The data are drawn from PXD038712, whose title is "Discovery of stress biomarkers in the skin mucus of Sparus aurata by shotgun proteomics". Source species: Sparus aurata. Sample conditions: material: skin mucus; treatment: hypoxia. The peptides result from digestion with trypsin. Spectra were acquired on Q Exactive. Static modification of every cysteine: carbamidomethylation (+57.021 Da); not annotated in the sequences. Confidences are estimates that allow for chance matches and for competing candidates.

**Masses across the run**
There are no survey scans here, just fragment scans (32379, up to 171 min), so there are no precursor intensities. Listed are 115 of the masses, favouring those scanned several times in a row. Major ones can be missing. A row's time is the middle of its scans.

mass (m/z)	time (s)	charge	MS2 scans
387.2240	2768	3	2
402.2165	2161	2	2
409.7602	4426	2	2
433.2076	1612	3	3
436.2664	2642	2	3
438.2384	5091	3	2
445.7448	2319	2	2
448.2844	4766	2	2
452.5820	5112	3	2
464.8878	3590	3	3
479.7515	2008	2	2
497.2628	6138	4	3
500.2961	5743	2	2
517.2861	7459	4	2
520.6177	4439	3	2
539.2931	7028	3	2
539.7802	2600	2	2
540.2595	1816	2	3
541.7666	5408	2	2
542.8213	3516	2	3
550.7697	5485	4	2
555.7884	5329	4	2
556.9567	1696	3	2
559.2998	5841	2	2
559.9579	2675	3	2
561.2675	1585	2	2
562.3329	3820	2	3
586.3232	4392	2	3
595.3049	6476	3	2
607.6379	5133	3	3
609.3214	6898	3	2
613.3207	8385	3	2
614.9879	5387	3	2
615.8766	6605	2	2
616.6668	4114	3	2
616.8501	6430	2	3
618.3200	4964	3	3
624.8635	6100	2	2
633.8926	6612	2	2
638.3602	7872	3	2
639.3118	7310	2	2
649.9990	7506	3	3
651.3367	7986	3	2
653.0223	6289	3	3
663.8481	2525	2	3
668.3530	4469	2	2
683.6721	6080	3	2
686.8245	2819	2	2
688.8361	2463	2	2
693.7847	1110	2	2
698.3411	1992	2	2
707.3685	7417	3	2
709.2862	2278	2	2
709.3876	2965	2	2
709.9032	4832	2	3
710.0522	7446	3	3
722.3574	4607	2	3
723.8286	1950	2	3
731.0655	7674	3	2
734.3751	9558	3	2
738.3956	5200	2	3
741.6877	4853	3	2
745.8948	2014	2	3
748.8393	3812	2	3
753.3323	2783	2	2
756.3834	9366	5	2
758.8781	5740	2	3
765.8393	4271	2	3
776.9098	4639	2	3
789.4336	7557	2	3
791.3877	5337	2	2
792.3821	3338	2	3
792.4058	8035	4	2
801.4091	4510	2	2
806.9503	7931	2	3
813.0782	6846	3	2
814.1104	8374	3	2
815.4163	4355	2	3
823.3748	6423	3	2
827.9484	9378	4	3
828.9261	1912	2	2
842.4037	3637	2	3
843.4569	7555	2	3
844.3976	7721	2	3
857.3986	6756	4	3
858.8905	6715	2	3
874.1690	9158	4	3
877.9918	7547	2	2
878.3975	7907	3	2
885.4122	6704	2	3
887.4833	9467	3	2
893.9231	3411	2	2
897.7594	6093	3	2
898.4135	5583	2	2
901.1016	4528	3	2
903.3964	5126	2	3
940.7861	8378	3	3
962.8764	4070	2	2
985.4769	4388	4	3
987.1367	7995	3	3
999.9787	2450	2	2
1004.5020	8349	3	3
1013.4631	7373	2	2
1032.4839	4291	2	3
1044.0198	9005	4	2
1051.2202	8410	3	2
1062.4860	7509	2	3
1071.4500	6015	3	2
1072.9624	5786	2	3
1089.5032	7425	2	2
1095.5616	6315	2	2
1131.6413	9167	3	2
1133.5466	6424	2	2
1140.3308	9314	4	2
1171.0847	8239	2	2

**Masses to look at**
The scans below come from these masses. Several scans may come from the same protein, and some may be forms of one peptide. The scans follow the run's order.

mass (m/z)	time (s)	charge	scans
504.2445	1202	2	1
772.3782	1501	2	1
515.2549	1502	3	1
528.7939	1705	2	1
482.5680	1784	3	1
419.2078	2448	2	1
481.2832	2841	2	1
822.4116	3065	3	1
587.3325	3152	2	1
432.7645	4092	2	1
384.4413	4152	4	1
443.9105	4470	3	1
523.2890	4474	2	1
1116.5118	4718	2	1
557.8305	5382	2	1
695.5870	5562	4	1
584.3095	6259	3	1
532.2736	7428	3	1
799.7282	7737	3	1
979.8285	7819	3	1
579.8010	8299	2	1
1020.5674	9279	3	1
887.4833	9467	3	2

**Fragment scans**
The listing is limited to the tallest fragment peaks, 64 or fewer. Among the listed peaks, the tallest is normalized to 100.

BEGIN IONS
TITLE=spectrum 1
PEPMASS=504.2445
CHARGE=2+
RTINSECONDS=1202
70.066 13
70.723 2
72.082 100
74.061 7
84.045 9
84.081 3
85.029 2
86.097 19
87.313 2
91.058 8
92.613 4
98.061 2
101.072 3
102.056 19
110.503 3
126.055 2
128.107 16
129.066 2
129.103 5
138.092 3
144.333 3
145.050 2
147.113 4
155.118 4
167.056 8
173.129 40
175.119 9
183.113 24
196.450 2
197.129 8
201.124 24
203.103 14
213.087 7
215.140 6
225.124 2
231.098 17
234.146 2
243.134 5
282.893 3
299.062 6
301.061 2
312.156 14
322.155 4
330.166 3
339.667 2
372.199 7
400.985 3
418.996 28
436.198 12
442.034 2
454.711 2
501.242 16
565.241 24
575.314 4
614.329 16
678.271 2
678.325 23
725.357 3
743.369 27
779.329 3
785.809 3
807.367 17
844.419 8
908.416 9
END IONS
Possible peptides: {"VTEIENM[Oxidation]R": "very strong"}
From: Pre-mRNA-processing factor 39 (PRPF39, A0A671YNW2)
Interpreted peaks: {"72.082": "imm. V", "74.061": "imm. T", "84.045": "imm. E-H2O", "86.097": "imm. L/I", "102.056": "imm. E", "173.129": "a2", "175.119": "y1", "183.113": "b2-H2O", "201.124": "b2", "203.103": "internal-TE-CO", "213.087": "internal-TE-H2O", "215.140": "internal-EI-CO", "225.124": "internal-EI-H2O", "231.098": "internal-TE", "243.134": "internal-EI", "312.156": "b3-H2O", "322.155": "y2", "330.166": "b3", "339.667": "y5++", "372.199": "y3-CH4SO", "436.198": "y3", "454.711": "y7++", "501.242": "y4-CH4SO", "565.241": "y4", "614.329": "y5-CH4SO", "678.325": "y5", "743.369": "y6-CH4SO", "807.367": "y6", "844.419": "y7-CH4SO", "908.416": "y7"}

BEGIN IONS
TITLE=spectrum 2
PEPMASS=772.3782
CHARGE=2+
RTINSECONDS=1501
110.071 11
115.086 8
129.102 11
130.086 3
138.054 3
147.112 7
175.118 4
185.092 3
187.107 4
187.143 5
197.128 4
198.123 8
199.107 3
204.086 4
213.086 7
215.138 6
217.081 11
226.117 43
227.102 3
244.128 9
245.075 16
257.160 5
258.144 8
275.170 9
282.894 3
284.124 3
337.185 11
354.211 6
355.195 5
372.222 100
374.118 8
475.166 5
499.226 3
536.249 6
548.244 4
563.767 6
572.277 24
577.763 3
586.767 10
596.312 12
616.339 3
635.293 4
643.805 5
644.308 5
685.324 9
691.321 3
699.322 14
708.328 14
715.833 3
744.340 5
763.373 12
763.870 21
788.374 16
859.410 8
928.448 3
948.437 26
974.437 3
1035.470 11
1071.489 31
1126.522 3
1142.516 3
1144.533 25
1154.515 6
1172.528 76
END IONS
Possible peptides: {"LTADFREDSHPQK": "very strong"}
From: Aspartate aminotransferase (GOT1, A0A671WT87)
Interpreted peaks: {"110.071": "imm. H", "129.102": "y1-H2O", "130.086": "y1-NH3", "147.112": "y1", "187.143": "a2", "197.128": "b2-H2O", "198.123": "internal-PQ-CO", "215.138": "b2", "217.081": "internal-ED-CO", "226.117": "internal-PQ", "245.075": "internal-ED", "257.160": "y2-H2O", "258.144": "y2-NH3", "275.170": "y2", "354.211": "y3-H2O", "355.195": "y3-NH3", "372.222": "y3", "548.244": "internal-DFRE", "563.767": "y9-NH3++", "572.277": "y9++", "577.763": "b10-H2O++", "586.767": "b10++", "596.312": "y5", "635.293": "b11++", "699.322": "b12++", "715.833": "y12++", "763.373": "prec-H2O++", "763.870": "prec-H2O++ iso1", "948.437": "b8", "1035.470": "b9", "1126.522": "y9-NH3", "1144.533": "a10", "1154.515": "b10-H2O", "1172.528": "b10"}

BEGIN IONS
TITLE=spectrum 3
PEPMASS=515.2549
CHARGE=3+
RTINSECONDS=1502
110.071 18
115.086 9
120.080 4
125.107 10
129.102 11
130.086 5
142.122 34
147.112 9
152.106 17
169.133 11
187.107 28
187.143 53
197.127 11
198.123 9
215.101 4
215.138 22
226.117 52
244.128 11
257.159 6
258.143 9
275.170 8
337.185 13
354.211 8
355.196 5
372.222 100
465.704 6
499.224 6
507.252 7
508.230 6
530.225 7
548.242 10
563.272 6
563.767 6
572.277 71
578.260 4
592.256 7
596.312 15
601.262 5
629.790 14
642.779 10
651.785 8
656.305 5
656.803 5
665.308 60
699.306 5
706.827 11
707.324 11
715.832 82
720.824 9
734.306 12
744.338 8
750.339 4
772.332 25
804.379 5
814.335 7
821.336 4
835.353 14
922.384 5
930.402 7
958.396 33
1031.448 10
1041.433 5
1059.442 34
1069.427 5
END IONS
The same neutral mass as scan 2, in a different charge state and at about the same time. The peaks in common include that scan's b2, y1, y2, y3, y5, y9++ and y12++.
Possible peptides: {"LTADFREDSHPQK": "very strong"}
From: Aspartate aminotransferase (GOT1, A0A671WT87)
Interpreted peaks: {"110.071": "imm. H", "120.080": "imm. F", "129.102": "y1-H2O", "130.086": "y1-NH3", "147.112": "y1", "187.143": "a2", "197.127": "b2-H2O", "198.123": "internal-PQ-CO", "215.138": "b2", "226.117": "internal-PQ", "257.159": "y2-H2O", "258.143": "y2-NH3", "275.170": "y2", "354.211": "y3-H2O", "355.196": "y3-NH3", "372.222": "y3", "548.242": "internal-DFRE", "563.272": "y9-H2O++", "563.767": "y9-NH3++", "572.277": "y9++", "596.312": "y5", "629.790": "y10++", "656.305": "y11-H2O++", "656.803": "y11-H2O++ iso1", "665.308": "y11++", "706.827": "y12-H2O++", "707.324": "y12-NH3++", "715.832": "y12++"}

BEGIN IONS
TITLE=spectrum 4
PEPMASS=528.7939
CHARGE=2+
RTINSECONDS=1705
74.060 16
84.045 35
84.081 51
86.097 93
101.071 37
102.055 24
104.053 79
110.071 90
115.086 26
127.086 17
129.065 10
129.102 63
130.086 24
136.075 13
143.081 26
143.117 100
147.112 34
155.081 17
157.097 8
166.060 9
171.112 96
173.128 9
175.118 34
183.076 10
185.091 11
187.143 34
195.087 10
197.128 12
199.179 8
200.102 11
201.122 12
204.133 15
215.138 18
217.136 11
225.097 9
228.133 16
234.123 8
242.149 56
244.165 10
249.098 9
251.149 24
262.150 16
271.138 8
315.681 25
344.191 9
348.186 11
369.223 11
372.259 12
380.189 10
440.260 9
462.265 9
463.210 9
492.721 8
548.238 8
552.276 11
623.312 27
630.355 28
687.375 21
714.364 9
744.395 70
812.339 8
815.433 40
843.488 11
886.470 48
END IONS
Possible peptides: {"AVAAGGPASLSR": "very strong"}
From: ADP-ribosylhydrolase ARH3 (ADPRS, A0A671XLQ6)
Interpreted peaks: {"86.097": "imm. L/I", "143.117": "a2", "171.112": "b2", "175.118": "y1", "200.102": "internal-AAG", "242.149": "b3", "262.150": "y2", "315.681": "y6++", "344.191": "y7++", "462.265": "y4", "630.355": "y6", "687.375": "y7", "744.395": "y8", "815.433": "y9", "886.470": "y10"}

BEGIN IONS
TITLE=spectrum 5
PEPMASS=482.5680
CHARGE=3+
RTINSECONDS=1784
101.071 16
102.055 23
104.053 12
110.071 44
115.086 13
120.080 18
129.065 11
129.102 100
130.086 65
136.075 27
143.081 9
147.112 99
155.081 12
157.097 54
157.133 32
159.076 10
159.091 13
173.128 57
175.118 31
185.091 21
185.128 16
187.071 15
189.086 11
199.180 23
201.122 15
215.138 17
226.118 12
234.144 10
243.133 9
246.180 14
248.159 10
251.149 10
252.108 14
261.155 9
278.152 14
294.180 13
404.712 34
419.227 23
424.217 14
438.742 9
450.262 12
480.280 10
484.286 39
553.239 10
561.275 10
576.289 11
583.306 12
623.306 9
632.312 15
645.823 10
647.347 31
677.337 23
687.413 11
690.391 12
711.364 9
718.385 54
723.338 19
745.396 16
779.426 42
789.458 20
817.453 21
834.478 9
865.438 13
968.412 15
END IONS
Possible peptides: {"IINHSTCNDLMK": "strong"}
From: Suppressor of tumorigenicity 14 protein homolog (st14a, A0A671XMG9)
Interpreted peaks: {"104.053": "imm. M", "110.071": "imm. H", "129.102": "y1-H2O", "130.086": "y1-NH3", "147.112": "y1", "199.180": "a2", "278.152": "y2", "553.239": "y9++", "968.412": "y8"}

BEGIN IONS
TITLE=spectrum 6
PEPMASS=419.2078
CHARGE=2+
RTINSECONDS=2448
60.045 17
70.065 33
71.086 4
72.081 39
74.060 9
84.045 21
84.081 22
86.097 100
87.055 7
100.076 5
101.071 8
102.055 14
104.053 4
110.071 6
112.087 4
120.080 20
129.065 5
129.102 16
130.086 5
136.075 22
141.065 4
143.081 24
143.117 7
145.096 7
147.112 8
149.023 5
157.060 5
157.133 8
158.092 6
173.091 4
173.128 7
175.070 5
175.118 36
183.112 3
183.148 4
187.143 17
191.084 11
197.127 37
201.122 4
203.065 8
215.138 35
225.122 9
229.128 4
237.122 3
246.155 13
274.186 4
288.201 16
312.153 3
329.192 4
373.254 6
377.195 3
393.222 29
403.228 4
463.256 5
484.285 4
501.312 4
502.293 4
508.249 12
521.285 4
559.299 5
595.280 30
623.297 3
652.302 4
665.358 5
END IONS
Possible peptides: {"ELSDFAR": "moderate", "EISDFAR": "very weak"}
From: Basic leucine zipper and W2 domains 1a (BZW1, A0A671YUH8)
Interpreted peaks, taking the likeliest candidate: {"60.045": "imm. S", "84.045": "imm. E-H2O", "86.097": "imm. L/I", "102.055": "a1", "112.087": "imm. R-NH3", "120.080": "imm. F", "158.092": "y1-NH3", "175.118": "y1", "215.138": "a2", "225.122": "b2-H2O", "229.128": "y2-NH3", "246.155": "y2", "312.153": "b3-H2O", "393.222": "y3", "508.249": "y4", "595.280": "y5"}

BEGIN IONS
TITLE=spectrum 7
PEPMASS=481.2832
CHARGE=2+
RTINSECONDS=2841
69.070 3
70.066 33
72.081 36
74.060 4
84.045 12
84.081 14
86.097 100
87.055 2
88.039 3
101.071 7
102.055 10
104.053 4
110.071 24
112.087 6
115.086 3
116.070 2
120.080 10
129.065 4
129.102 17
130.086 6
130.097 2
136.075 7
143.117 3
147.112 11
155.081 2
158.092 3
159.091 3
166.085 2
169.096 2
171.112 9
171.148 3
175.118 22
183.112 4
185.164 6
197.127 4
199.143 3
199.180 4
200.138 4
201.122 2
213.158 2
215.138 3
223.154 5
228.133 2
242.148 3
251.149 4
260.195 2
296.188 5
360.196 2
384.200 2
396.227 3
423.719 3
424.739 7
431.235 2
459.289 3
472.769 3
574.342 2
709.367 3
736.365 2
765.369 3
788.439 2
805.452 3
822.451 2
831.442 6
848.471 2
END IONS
Possible peptides: {"IGAEFLRR": "very strong"}
From: Aspartate aminotransferase (GOT1, A0A671WT87)
Interpreted peaks: {"84.045": "imm. E-H2O", "86.097": "imm. L/I", "102.055": "imm. E", "112.087": "imm. R-NH3", "120.080": "imm. F", "143.117": "a2", "158.092": "y1-NH3", "171.112": "b2", "175.118": "y1", "242.148": "b3", "296.188": "y4++", "396.227": "y6++", "424.739": "y7++", "472.769": "prec-NH3++", "574.342": "y4-NH3", "831.442": "y7-NH3", "848.471": "y7"}

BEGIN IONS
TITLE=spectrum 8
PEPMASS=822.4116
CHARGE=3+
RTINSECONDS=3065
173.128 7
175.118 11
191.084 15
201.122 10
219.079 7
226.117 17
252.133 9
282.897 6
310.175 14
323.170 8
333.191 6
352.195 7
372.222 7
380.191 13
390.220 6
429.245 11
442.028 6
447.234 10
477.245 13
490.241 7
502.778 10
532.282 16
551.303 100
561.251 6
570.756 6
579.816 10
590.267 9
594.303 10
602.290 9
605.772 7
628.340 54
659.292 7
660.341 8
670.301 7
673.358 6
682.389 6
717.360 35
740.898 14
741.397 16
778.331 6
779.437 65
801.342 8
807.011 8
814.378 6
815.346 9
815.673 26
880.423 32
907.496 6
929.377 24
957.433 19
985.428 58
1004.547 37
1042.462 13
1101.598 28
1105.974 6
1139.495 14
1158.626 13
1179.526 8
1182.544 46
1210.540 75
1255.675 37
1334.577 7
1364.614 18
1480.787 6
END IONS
Possible peptides: {"GDRGETGPSGAPGAPGPPGAPGPVGPAGK": "strong"}
From: Collagen, type I, alpha 1a (col1a1a, A0A671YMN4)
Interpreted peaks: {"226.117": "internal-GAP", "252.133": "internal-PGP", "323.170": "internal-PGAP", "372.222": "y4", "380.191": "internal-PGAPG", "390.220": "y9++", "429.245": "y5", "477.245": "internal-PGAPGP", "502.778": "y12++", "551.303": "y13++", "561.251": "b13-H2O++", "579.816": "y14++", "605.772": "b14++", "628.340": "y15++", "682.389": "y8", "740.898": "y18++", "741.397": "y18++ iso1", "779.437": "y9", "907.496": "y11", "957.433": "a11", "985.428": "b11", "1004.547": "y12", "1101.598": "y13", "1139.495": "b13", "1158.626": "y14", "1182.544": "a14", "1210.540": "b14", "1255.675": "y15", "1364.614": "b16", "1480.787": "y18"}

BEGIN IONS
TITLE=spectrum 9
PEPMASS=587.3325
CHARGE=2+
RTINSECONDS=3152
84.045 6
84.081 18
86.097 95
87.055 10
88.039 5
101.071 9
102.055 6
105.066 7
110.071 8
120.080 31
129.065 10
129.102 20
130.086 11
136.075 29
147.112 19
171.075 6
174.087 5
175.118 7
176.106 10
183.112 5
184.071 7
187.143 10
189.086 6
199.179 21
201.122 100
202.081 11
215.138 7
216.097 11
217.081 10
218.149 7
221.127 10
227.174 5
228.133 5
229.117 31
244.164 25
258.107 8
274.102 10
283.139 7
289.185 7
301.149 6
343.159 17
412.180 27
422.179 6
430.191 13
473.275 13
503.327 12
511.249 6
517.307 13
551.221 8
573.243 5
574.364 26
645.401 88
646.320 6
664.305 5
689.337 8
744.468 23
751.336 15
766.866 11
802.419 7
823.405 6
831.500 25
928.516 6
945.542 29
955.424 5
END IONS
Possible peptides: {"DINSVAASLRK": "very strong"}
From: Basic leucine zipper and W2 domains 1a (BZW1, A0A671YUH8)
Interpreted peaks: {"84.081": "imm. K-NH3", "86.097": "imm. L/I", "87.055": "imm. N", "88.039": "a1", "129.102": "y1-H2O", "130.086": "y1-NH3", "147.112": "y1", "174.087": "internal-NS-CO", "184.071": "internal-NS-H2O", "201.122": "a2", "202.081": "internal-NS", "228.133": "internal-IN", "229.117": "b2", "283.139": "internal-NSV-H2O", "301.149": "internal-NSV", "343.159": "b3", "412.180": "b4-H2O", "430.191": "b4", "473.275": "y9++", "503.327": "y4", "511.249": "b5-H2O", "574.364": "y5", "645.401": "y6", "744.468": "y7", "831.500": "y8", "928.516": "y9-NH3", "945.542": "y9"}

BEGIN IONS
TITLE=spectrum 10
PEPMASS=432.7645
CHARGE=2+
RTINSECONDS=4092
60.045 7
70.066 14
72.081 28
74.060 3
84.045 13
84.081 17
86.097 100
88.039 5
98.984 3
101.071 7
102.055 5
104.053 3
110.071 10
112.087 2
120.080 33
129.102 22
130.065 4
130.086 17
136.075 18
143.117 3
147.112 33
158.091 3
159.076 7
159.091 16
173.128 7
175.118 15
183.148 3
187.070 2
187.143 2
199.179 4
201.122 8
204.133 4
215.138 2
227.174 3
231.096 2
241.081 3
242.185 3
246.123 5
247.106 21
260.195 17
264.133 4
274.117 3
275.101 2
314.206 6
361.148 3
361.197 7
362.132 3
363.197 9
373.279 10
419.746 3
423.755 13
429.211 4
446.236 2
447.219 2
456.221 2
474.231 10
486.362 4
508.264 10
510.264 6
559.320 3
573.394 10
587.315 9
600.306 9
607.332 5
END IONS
Possible peptides: {"QYSLLLK": "very strong"}
From: Basic leucine zipper and W2 domains 1a (BZW1, A0A671YUH8)
Interpreted peaks: {"60.045": "imm. S", "84.045": "imm. Q-NH3", "84.081": "imm. K-NH3", "86.097": "imm. L/I", "101.071": "a1", "129.102": "y1-H2O", "130.086": "y1-NH3", "136.075": "imm. Y", "147.112": "y1", "173.128": "internal-SL-CO", "199.179": "internal-LL-CO", "201.122": "internal-SL", "227.174": "internal-LL", "242.185": "y2-H2O", "260.195": "y2", "264.133": "a2", "274.117": "b2-H2O", "275.101": "b2-NH3", "314.206": "internal-SLL", "361.148": "b3-H2O", "362.132": "b3-NH3", "373.279": "y3", "423.755": "prec-H2O++", "474.231": "b4-H2O", "486.362": "y4", "573.394": "y5", "587.315": "b5-H2O"}

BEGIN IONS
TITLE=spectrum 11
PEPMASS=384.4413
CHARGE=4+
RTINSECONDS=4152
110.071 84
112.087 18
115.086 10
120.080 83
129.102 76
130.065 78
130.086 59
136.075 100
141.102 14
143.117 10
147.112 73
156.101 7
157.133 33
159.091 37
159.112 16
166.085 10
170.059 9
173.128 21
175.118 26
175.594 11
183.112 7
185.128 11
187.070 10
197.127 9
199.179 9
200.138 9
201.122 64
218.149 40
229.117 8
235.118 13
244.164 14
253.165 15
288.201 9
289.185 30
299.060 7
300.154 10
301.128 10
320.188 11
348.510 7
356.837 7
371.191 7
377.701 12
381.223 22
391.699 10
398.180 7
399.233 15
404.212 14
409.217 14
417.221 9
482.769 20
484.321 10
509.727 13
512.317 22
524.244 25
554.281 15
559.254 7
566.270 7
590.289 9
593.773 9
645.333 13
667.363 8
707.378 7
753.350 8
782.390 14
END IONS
Possible peptides: {"DIRPYHYWDAAK": "very strong"}
From: Aspartate aminotransferase (GOT1, A0A671WT87)
Interpreted peaks: {"110.071": "imm. H", "112.087": "imm. R-NH3", "129.102": "y1-H2O", "130.086": "y1-NH3", "136.075": "imm. Y", "147.112": "y1", "159.091": "imm. W", "187.070": "internal-DA", "200.138": "y2-H2O", "201.122": "a2", "218.149": "y2", "229.117": "b2", "289.185": "y3", "301.128": "internal-YH", "391.699": "b6++", "398.180": "internal-PYH", "404.212": "y4", "417.221": "internal-RPY", "554.281": "internal-RPYH", "566.270": "b8++", "590.289": "y5", "645.333": "b5", "753.350": "y6", "782.390": "b6"}

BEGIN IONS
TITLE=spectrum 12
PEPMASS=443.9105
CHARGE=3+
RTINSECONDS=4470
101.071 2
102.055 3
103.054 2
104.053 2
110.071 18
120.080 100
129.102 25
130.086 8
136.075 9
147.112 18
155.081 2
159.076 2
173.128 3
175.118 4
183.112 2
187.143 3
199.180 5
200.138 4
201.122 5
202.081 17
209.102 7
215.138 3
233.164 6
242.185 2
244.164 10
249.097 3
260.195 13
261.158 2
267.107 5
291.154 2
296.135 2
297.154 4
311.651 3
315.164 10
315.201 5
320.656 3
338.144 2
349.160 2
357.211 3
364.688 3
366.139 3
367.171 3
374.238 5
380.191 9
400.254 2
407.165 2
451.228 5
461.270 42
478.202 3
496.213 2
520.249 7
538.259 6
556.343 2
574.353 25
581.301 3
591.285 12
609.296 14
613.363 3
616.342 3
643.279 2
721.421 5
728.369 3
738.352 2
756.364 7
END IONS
Possible peptides: {"LEHASAFLSNLK": "very strong"}
From: Cystathionine gamma-lyase (CTH, A0A671Z3I2)
Interpreted peaks: {"102.055": "imm. E", "110.071": "imm. H", "120.080": "imm. F", "129.102": "y1-H2O", "130.086": "y1-NH3", "147.112": "y1", "159.076": "internal-AS", "173.128": "internal-LS-CO", "183.112": "internal-LS-H2O", "201.122": "internal-LS", "202.081": "internal-SN", "209.102": "internal-HA", "215.138": "a2", "233.164": "internal-FL-CO", "242.185": "y2-H2O", "249.097": "internal-EH-H2O", "260.195": "y2", "261.158": "internal-FL", "267.107": "internal-EH", "296.135": "internal-HAS", "297.154": "internal-LSN-H2O", "315.164": "internal-LSN", "338.144": "internal-EHA", "357.211": "y3-NH3", "367.171": "internal-HASA", "374.238": "y3", "380.191": "b3", "451.228": "b4", "461.270": "y4", "520.249": "b5-H2O", "538.259": "b5", "556.343": "y5-H2O", "574.353": "y5", "581.301": "a6", "591.285": "b6-H2O", "609.296": "b6", "721.421": "y6", "728.369": "a7", "738.352": "b7-H2O", "756.364": "b7"}

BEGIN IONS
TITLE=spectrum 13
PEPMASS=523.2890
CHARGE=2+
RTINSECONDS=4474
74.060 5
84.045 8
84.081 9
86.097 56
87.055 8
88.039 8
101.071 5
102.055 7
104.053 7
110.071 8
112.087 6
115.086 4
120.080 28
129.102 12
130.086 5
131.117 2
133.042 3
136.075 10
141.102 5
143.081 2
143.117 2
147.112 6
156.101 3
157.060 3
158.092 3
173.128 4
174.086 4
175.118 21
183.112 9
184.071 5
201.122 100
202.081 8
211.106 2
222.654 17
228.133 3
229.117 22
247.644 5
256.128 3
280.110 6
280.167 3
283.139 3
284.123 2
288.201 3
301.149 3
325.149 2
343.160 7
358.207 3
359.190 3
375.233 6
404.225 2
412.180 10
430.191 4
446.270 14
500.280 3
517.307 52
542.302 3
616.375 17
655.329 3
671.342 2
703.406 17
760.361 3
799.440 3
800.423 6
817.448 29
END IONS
Relative to scan 9, the neutral mass is about 128.09 Da lighter. The peaks in common include scan 9's b2, b3 and b4. Shifted by that mass: scan 9's y4 to 375.233 (y3 here), y5 to 446.270 (y4 here), y6 to 517.307 (y5 here), y7 to 616.375 (y6 here), y8 to 703.406 (y7 here).
Possible peptides: {"DINSVAASLR": "strong"}
From: Basic leucine zipper and W2 domains 1a (BZW1, A0A671YUH8)
Interpreted peaks: {"86.097": "imm. L/I", "87.055": "imm. N", "88.039": "a1", "112.087": "imm. R-NH3", "115.086": "internal-AA-CO", "143.081": "internal-AA", "158.092": "y1-NH3", "174.086": "internal-NS-CO", "175.118": "y1", "184.071": "internal-NS-H2O", "201.122": "a2", "202.081": "internal-NS", "211.106": "b2-H2O", "228.133": "internal-IN", "229.117": "b2", "283.139": "internal-NSV-H2O", "288.201": "y2", "301.149": "internal-NSV", "325.149": "b3-H2O", "343.160": "b3", "358.207": "y3-NH3", "375.233": "y3", "412.180": "b4-H2O", "430.191": "b4", "446.270": "y4", "500.280": "y5-NH3", "517.307": "y5", "616.375": "y6", "703.406": "y7", "799.440": "y8-H2O", "800.423": "y8-NH3", "817.448": "y8"}

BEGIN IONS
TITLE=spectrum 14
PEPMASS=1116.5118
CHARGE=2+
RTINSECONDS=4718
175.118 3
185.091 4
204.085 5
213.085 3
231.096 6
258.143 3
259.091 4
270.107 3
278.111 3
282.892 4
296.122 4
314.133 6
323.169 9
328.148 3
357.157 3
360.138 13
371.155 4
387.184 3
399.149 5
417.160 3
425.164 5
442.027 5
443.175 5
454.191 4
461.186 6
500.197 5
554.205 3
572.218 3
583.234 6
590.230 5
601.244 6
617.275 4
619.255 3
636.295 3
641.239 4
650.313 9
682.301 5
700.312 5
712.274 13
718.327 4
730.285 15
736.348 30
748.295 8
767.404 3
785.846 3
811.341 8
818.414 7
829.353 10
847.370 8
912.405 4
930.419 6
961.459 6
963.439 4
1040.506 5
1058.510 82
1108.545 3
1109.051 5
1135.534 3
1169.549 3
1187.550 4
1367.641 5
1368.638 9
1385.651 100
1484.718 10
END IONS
Possible peptides: {"ETTEESAVPTEPPQPSEFEK": "very strong"}
From: Pre-mRNA-processing factor 39 (PRPF39, A0A671YNW2)
Interpreted peaks: {"185.091": "internal-PS", "213.085": "b2-H2O", "231.096": "b2", "258.143": "y2-H2O", "259.091": "internal-EE", "314.133": "b3-H2O", "323.169": "internal-PPQ", "328.148": "internal-PTE", "360.138": "internal-TEE", "387.184": "internal-ESAV", "417.160": "internal-EESA", "443.175": "b4-H2O", "461.186": "b4", "572.218": "b5-H2O", "590.230": "b5", "636.295": "y11-NH3++", "650.313": "internal-PTEPPQ", "730.285": "b7-H2O", "736.348": "y6", "748.295": "b7", "829.353": "b8-H2O", "847.370": "b8", "961.459": "y8", "1040.506": "y9-H2O", "1058.510": "y9", "1169.549": "y10-H2O", "1187.550": "y10", "1367.641": "y12-H2O", "1368.638": "y12-H2O iso1", "1385.651": "y12", "1484.718": "y13"}

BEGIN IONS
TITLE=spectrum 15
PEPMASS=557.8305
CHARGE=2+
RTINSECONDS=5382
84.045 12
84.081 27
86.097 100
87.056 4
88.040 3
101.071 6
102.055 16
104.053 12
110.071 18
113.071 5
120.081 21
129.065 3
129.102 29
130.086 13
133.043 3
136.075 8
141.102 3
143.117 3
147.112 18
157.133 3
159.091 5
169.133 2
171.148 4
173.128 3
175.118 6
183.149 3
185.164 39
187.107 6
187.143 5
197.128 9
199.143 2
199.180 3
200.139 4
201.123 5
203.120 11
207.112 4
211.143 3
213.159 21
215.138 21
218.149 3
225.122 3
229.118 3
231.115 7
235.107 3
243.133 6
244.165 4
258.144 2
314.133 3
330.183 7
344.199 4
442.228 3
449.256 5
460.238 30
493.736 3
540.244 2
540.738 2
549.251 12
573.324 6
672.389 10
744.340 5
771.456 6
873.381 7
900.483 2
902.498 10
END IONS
Possible peptides: {"LVMVVLPSEK": "very strong"}
From: THO complex subunit 2 (THOC2, A0A671YRM5)
Interpreted peaks: {"84.045": "imm. E-H2O", "84.081": "imm. K-NH3", "86.097": "imm. L/I", "102.055": "imm. E", "104.053": "imm. M", "129.102": "y1-H2O", "130.086": "y1-NH3", "147.112": "y1", "171.148": "internal-VV-CO", "183.149": "internal-LP-CO", "185.164": "a2", "199.143": "internal-VV", "203.120": "internal-VM-CO", "211.143": "internal-LP", "213.159": "b2", "231.115": "internal-VM", "258.144": "y2-H2O", "314.133": "internal-PSE", "330.183": "internal-VMV", "344.199": "b3", "442.228": "y4-H2O", "460.238": "y4", "573.324": "y5", "672.389": "y6", "771.456": "y7", "902.498": "y8"}

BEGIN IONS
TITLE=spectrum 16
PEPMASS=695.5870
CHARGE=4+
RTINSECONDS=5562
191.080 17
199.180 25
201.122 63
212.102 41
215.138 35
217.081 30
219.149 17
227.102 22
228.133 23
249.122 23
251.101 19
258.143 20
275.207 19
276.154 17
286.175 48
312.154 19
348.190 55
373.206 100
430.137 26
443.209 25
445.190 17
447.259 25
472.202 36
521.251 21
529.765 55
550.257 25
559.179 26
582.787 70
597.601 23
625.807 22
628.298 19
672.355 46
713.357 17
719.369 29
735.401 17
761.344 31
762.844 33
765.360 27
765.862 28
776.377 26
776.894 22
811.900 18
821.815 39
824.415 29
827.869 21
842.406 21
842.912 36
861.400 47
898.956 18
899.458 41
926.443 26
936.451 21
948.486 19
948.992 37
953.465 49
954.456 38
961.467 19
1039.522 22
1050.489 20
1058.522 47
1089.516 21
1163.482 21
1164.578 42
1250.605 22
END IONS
Possible peptides: {"SIFVLHACAHNPTGTDPNQEEWKK": "strong"}
From: Aspartate aminotransferase (GOT1, A0A671WT87)
Interpreted peaks: {"201.122": "b2", "275.207": "y2", "348.190": "b3", "447.259": "b4", "472.202": "internal-PTGTD", "521.251": "y8-NH3++", "529.765": "y8++", "625.807": "b11++", "719.369": "y5", "765.360": "y13++", "765.862": "y13++ iso1", "861.400": "b16++", "961.467": "y7", "1058.522": "y8", "1250.605": "b11"}

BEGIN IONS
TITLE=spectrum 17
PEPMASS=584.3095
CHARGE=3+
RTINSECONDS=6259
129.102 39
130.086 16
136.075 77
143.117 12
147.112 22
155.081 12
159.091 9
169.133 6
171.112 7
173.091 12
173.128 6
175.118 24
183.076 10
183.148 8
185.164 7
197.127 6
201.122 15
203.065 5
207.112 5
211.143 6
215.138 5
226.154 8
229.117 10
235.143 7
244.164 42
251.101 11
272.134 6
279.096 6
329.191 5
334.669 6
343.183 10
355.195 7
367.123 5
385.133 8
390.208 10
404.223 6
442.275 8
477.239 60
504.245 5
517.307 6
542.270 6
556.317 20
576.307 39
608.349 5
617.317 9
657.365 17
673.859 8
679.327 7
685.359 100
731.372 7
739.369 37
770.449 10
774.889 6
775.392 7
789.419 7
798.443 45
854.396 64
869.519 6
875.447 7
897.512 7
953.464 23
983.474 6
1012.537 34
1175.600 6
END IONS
Possible peptides: {"RATLNELVDYVSTNR": "very strong"}
From: Serine/threonine protein phosphatase 2A regulatory subunit (PPP2R5A, A0A671VE42)
Interpreted peaks: {"136.075": "imm. Y", "155.081": "internal-AT-H2O", "173.091": "internal-AT", "175.118": "y1", "197.127": "internal-TL-H2O", "215.138": "internal-TL", "251.101": "internal-DY-CO", "272.134": "y2-NH3", "279.096": "internal-DY", "329.191": "b3", "334.669": "b6-NH3++", "343.183": "b6++", "390.208": "y3", "442.275": "b4", "477.239": "y4", "556.317": "b5", "576.307": "y5", "657.365": "a6", "685.359": "b6", "739.369": "y6", "770.449": "a7", "798.443": "b7", "854.396": "y7", "869.519": "a8", "897.512": "b8", "953.464": "y8", "1012.537": "b9", "1175.600": "b10"}

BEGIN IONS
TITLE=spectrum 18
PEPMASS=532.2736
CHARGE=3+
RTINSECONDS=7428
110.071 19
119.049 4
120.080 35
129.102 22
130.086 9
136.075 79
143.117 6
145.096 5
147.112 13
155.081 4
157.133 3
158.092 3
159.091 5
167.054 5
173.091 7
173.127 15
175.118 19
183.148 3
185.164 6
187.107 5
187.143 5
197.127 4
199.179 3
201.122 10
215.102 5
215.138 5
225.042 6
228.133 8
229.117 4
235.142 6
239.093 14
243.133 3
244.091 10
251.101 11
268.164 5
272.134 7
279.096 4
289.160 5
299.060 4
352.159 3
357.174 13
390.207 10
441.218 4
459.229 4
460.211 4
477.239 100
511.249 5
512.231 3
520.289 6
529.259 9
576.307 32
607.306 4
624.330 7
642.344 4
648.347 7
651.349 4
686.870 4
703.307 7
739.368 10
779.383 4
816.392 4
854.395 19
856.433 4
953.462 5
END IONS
Relative to scan 17, this peptide measures about 156.11 Da lighter. Recurring here: scan 17's y1, y3, y4, y5, y6, y7 and y8. Moved by the same mass: that scan's b6 to 529.259 (b5 here), b7 to 642.344 (b6 here), b9 to 856.433 (b8 here).
Possible peptides: {"ATLNELVDYVSTNR": "very strong"}
From: Serine/threonine protein phosphatase 2A regulatory subunit (PPP2R5A, A0A671VE42)
Interpreted peaks: {"136.075": "imm. Y", "145.096": "a2", "155.081": "b2-H2O", "158.092": "y1-NH3", "173.091": "b2", "175.118": "y1", "187.107": "internal-VS", "187.143": "internal-TL-CO", "197.127": "internal-TL-H2O", "215.102": "internal-VD", "215.138": "internal-TL", "228.133": "internal-LN", "243.133": "internal-EL", "244.091": "internal-NE", "251.101": "internal-DY-CO", "268.164": "b3-H2O", "272.134": "y2-NH3", "279.096": "internal-DY", "289.160": "y2", "357.174": "internal-LNE", "390.207": "y3", "459.229": "y4-H2O", "460.211": "y4-NH3", "477.239": "y4", "511.249": "b5-H2O", "512.231": "b5-NH3", "529.259": "b5", "576.307": "y5", "624.330": "b6-H2O", "642.344": "b6", "739.368": "y6", "854.395": "y7", "856.433": "b8", "953.462": "y8"}

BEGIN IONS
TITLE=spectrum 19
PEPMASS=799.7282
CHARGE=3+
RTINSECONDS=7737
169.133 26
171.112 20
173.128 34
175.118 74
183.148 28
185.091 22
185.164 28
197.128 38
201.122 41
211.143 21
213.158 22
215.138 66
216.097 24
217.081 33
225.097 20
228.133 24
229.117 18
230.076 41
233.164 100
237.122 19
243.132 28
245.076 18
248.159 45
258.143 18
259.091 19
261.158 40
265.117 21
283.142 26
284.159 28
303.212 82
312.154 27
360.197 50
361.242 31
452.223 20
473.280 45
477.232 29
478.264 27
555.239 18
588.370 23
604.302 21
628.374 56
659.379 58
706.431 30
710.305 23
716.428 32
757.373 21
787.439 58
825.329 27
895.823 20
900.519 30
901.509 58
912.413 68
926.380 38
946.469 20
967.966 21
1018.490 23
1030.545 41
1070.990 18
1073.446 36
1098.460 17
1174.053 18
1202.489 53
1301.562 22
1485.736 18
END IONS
Possible peptides: {"SHTNPDFLPVDNCLQSVLGQR": "strong"}
From: Striatin interacting protein 1 (STRIP1, A0A671TS79)
Interpreted peaks: {"175.118": "y1", "225.097": "b2", "360.197": "y3", "473.280": "y4", "659.379": "y6", "787.439": "y7", "900.519": "y8", "912.413": "b8", "1485.736": "y13"}

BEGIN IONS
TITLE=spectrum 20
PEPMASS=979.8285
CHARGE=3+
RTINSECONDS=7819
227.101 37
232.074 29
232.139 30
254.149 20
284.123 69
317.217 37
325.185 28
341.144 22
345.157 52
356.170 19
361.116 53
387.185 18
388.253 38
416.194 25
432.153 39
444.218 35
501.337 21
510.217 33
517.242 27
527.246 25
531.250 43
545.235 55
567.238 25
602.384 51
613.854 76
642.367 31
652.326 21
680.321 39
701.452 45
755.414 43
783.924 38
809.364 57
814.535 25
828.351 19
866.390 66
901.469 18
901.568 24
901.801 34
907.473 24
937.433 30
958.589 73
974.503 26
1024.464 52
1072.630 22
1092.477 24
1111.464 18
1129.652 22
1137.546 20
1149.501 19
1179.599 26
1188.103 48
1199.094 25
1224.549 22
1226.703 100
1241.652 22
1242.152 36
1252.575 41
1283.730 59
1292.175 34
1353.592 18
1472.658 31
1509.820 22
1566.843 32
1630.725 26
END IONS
Possible peptides: unknown

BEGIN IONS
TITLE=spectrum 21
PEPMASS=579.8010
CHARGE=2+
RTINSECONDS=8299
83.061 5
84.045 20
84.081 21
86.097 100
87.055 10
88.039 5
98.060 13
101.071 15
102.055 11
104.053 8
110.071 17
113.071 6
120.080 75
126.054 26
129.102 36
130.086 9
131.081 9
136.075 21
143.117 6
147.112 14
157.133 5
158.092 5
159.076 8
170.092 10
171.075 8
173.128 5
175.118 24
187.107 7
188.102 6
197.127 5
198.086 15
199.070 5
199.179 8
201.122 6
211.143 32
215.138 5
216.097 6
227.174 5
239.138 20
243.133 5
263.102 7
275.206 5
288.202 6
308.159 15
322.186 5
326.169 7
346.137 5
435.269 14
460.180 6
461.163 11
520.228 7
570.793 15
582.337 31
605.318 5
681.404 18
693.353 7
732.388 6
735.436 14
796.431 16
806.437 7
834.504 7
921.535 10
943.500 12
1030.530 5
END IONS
Possible peptides: {"QSFDVFFLR": "very strong"}
From: Pre-mRNA-processing factor 39 (PRPF39, A0A671YNW2)
Interpreted peaks: {"84.045": "imm. Q-NH3", "86.097": "imm. L/I", "88.039": "imm. D", "101.071": "a1", "120.080": "imm. F", "158.092": "y1-NH3", "175.118": "y1", "188.102": "a2", "198.086": "b2-H2O", "199.070": "b2-NH3", "216.097": "b2", "263.102": "internal-FD", "288.202": "y2", "346.137": "b3-NH3", "435.269": "y3", "460.180": "b4-H2O", "461.163": "b4-NH3", "570.793": "prec-H2O++", "582.337": "y4", "681.404": "y5", "796.431": "y6", "943.500": "y7", "1030.530": "y8"}

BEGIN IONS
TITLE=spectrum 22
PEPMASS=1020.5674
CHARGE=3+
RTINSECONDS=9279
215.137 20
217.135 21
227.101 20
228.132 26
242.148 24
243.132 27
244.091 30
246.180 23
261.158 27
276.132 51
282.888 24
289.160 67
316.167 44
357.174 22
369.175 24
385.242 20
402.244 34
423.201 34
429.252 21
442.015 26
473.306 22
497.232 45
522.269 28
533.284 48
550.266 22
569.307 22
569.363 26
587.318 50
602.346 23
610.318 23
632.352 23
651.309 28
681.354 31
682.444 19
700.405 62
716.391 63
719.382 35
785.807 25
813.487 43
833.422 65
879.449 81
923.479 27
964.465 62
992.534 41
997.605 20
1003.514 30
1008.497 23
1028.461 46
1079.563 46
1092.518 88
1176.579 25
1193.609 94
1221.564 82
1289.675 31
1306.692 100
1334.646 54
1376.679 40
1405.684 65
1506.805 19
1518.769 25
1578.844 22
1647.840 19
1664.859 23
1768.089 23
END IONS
Possible peptides: {"LAMLTGILLANGNISASILNSLYNENLVK": "very strong"}
From: Basic leucine zipper and W2 domains 1a (BZW1, A0A671YUH8)
Interpreted peaks: {"246.180": "y2", "316.167": "b3", "357.174": "internal-ENL", "385.242": "internal-LTGI", "429.252": "b4", "473.306": "y4", "569.307": "b6-H2O", "587.318": "b6", "602.346": "y5", "700.405": "b7", "716.391": "y6", "813.487": "b8", "879.449": "y7", "992.534": "y8", "997.605": "b10", "1079.563": "y9", "1176.579": "y10-NH3", "1193.609": "y10", "1289.675": "y11-NH3", "1306.692": "y11", "1506.805": "y13", "1647.840": "y15-NH3"}

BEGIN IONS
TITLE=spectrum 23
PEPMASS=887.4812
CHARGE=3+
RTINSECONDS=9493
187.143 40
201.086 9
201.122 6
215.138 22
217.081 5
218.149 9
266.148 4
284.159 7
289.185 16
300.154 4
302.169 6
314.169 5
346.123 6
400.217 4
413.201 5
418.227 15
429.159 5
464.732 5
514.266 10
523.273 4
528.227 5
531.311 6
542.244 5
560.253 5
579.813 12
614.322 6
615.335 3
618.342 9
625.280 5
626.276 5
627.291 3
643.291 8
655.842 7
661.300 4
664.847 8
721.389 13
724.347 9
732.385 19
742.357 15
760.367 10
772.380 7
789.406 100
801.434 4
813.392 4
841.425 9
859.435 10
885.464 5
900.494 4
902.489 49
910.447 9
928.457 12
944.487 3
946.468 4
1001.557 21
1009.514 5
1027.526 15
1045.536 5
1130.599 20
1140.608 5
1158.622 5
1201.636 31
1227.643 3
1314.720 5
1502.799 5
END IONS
Possible peptides: {"TLSEETVVSVLSTLAEVLGNSLEAAK": "very strong"}
From: Catenin delta 1 (CTNND1, A0A671UYA2)
Interpreted peaks: {"187.143": "a2", "201.086": "internal-AE", "201.122": "y2-NH3", "215.138": "b2", "217.081": "internal-SE", "218.149": "y2", "284.159": "b3-H2O", "289.185": "y3", "300.154": "internal-AEV", "302.169": "b3", "314.169": "internal-LAE", "346.123": "internal-SEE", "400.217": "y4-H2O", "413.201": "b4-H2O", "418.227": "y4", "531.311": "y5", "542.244": "b5-H2O", "560.253": "b5", "618.342": "y6", "643.291": "b6-H2O", "661.300": "b6", "732.385": "y7", "742.357": "b7-H2O", "760.367": "b7", "772.380": "y8-NH3", "789.406": "y8", "841.425": "b8-H2O", "859.435": "b8", "885.464": "y9-NH3", "902.489": "y9", "928.457": "b9-H2O", "946.468": "b9", "1001.557": "y10", "1027.526": "b10-H2O", "1045.536": "b10", "1130.599": "y11", "1140.608": "b11-H2O", "1158.622": "b11", "1201.636": "y12", "1227.643": "b12-H2O", "1314.720": "y13", "1502.799": "y15"}

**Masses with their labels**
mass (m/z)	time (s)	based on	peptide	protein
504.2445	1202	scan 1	VTEIENM[Oxidation]R	PRPF39
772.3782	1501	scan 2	LTADFREDSHPQK	GOT1
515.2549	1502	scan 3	LTADFREDSHPQK	GOT1
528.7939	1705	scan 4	AVAAGGPASLSR	ADPRS
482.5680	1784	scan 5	IINHSTCNDLMK	st14a
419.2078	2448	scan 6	ELSDFAR (I or L uncertain)	BZW1
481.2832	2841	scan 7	IGAEFLRR	GOT1
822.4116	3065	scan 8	GDRGETGPSGAPGAPGPPGAPGPVGPAGK	col1a1a
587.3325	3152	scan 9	DINSVAASLRK	BZW1
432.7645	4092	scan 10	QYSLLLK	BZW1
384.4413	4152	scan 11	DIRPYHYWDAAK	GOT1
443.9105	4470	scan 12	LEHASAFLSNLK	CTH
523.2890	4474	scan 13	DINSVAASLR	BZW1
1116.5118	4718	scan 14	ETTEESAVPTEPPQPSEFEK	PRPF39
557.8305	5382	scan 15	LVMVVLPSEK	THOC2
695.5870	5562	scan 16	SIFVLHACAHNPTGTDPNQEEWKK	GOT1
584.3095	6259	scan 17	RATLNELVDYVSTNR	PPP2R5A
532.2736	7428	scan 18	ATLNELVDYVSTNR	PPP2R5A
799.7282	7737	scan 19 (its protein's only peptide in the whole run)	SHTNPDFLPVDNCLQSVLGQR	STRIP1 (rests on one peptide)
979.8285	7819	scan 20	no label	-
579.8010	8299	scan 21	QSFDVFFLR	PRPF39
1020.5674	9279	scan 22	LAMLTGILLANGNISASILNSLYNENLVK	BZW1
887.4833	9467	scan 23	TLSEETVVSVLSTLAEVLGNSLEAAK	CTNND1

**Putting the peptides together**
- Scans 1, 14 and 21: 3 peptides of Pre-mRNA-processing factor 39 (PRPF39, A0A671YNW2). These scans cover residues 173-192, 225-233 and 417-424 of its 795 residues.
- Scans 2, 3, 7, 11 and 16: 4 peptides of Aspartate aminotransferase (GOT1, A0A671WT87). These scans cover residues 22-34, 116-123, 156-167 and 186-209 of its 414 residues.
- Scans 6, 9, 10, 13 and 22: 5 peptides of Basic leucine zipper and W2 domains 1a (BZW1, A0A671YUH8). These scans cover residues 213-241, 261-271, 303-309 and 384-390 of its 480 residues.
- Scans 17 and 18: 2 peptides of Serine/threonine protein phosphatase 2A regulatory subunit (PPP2R5A, A0A671VE42). These scans cover residues 87-101 of its 521 residues.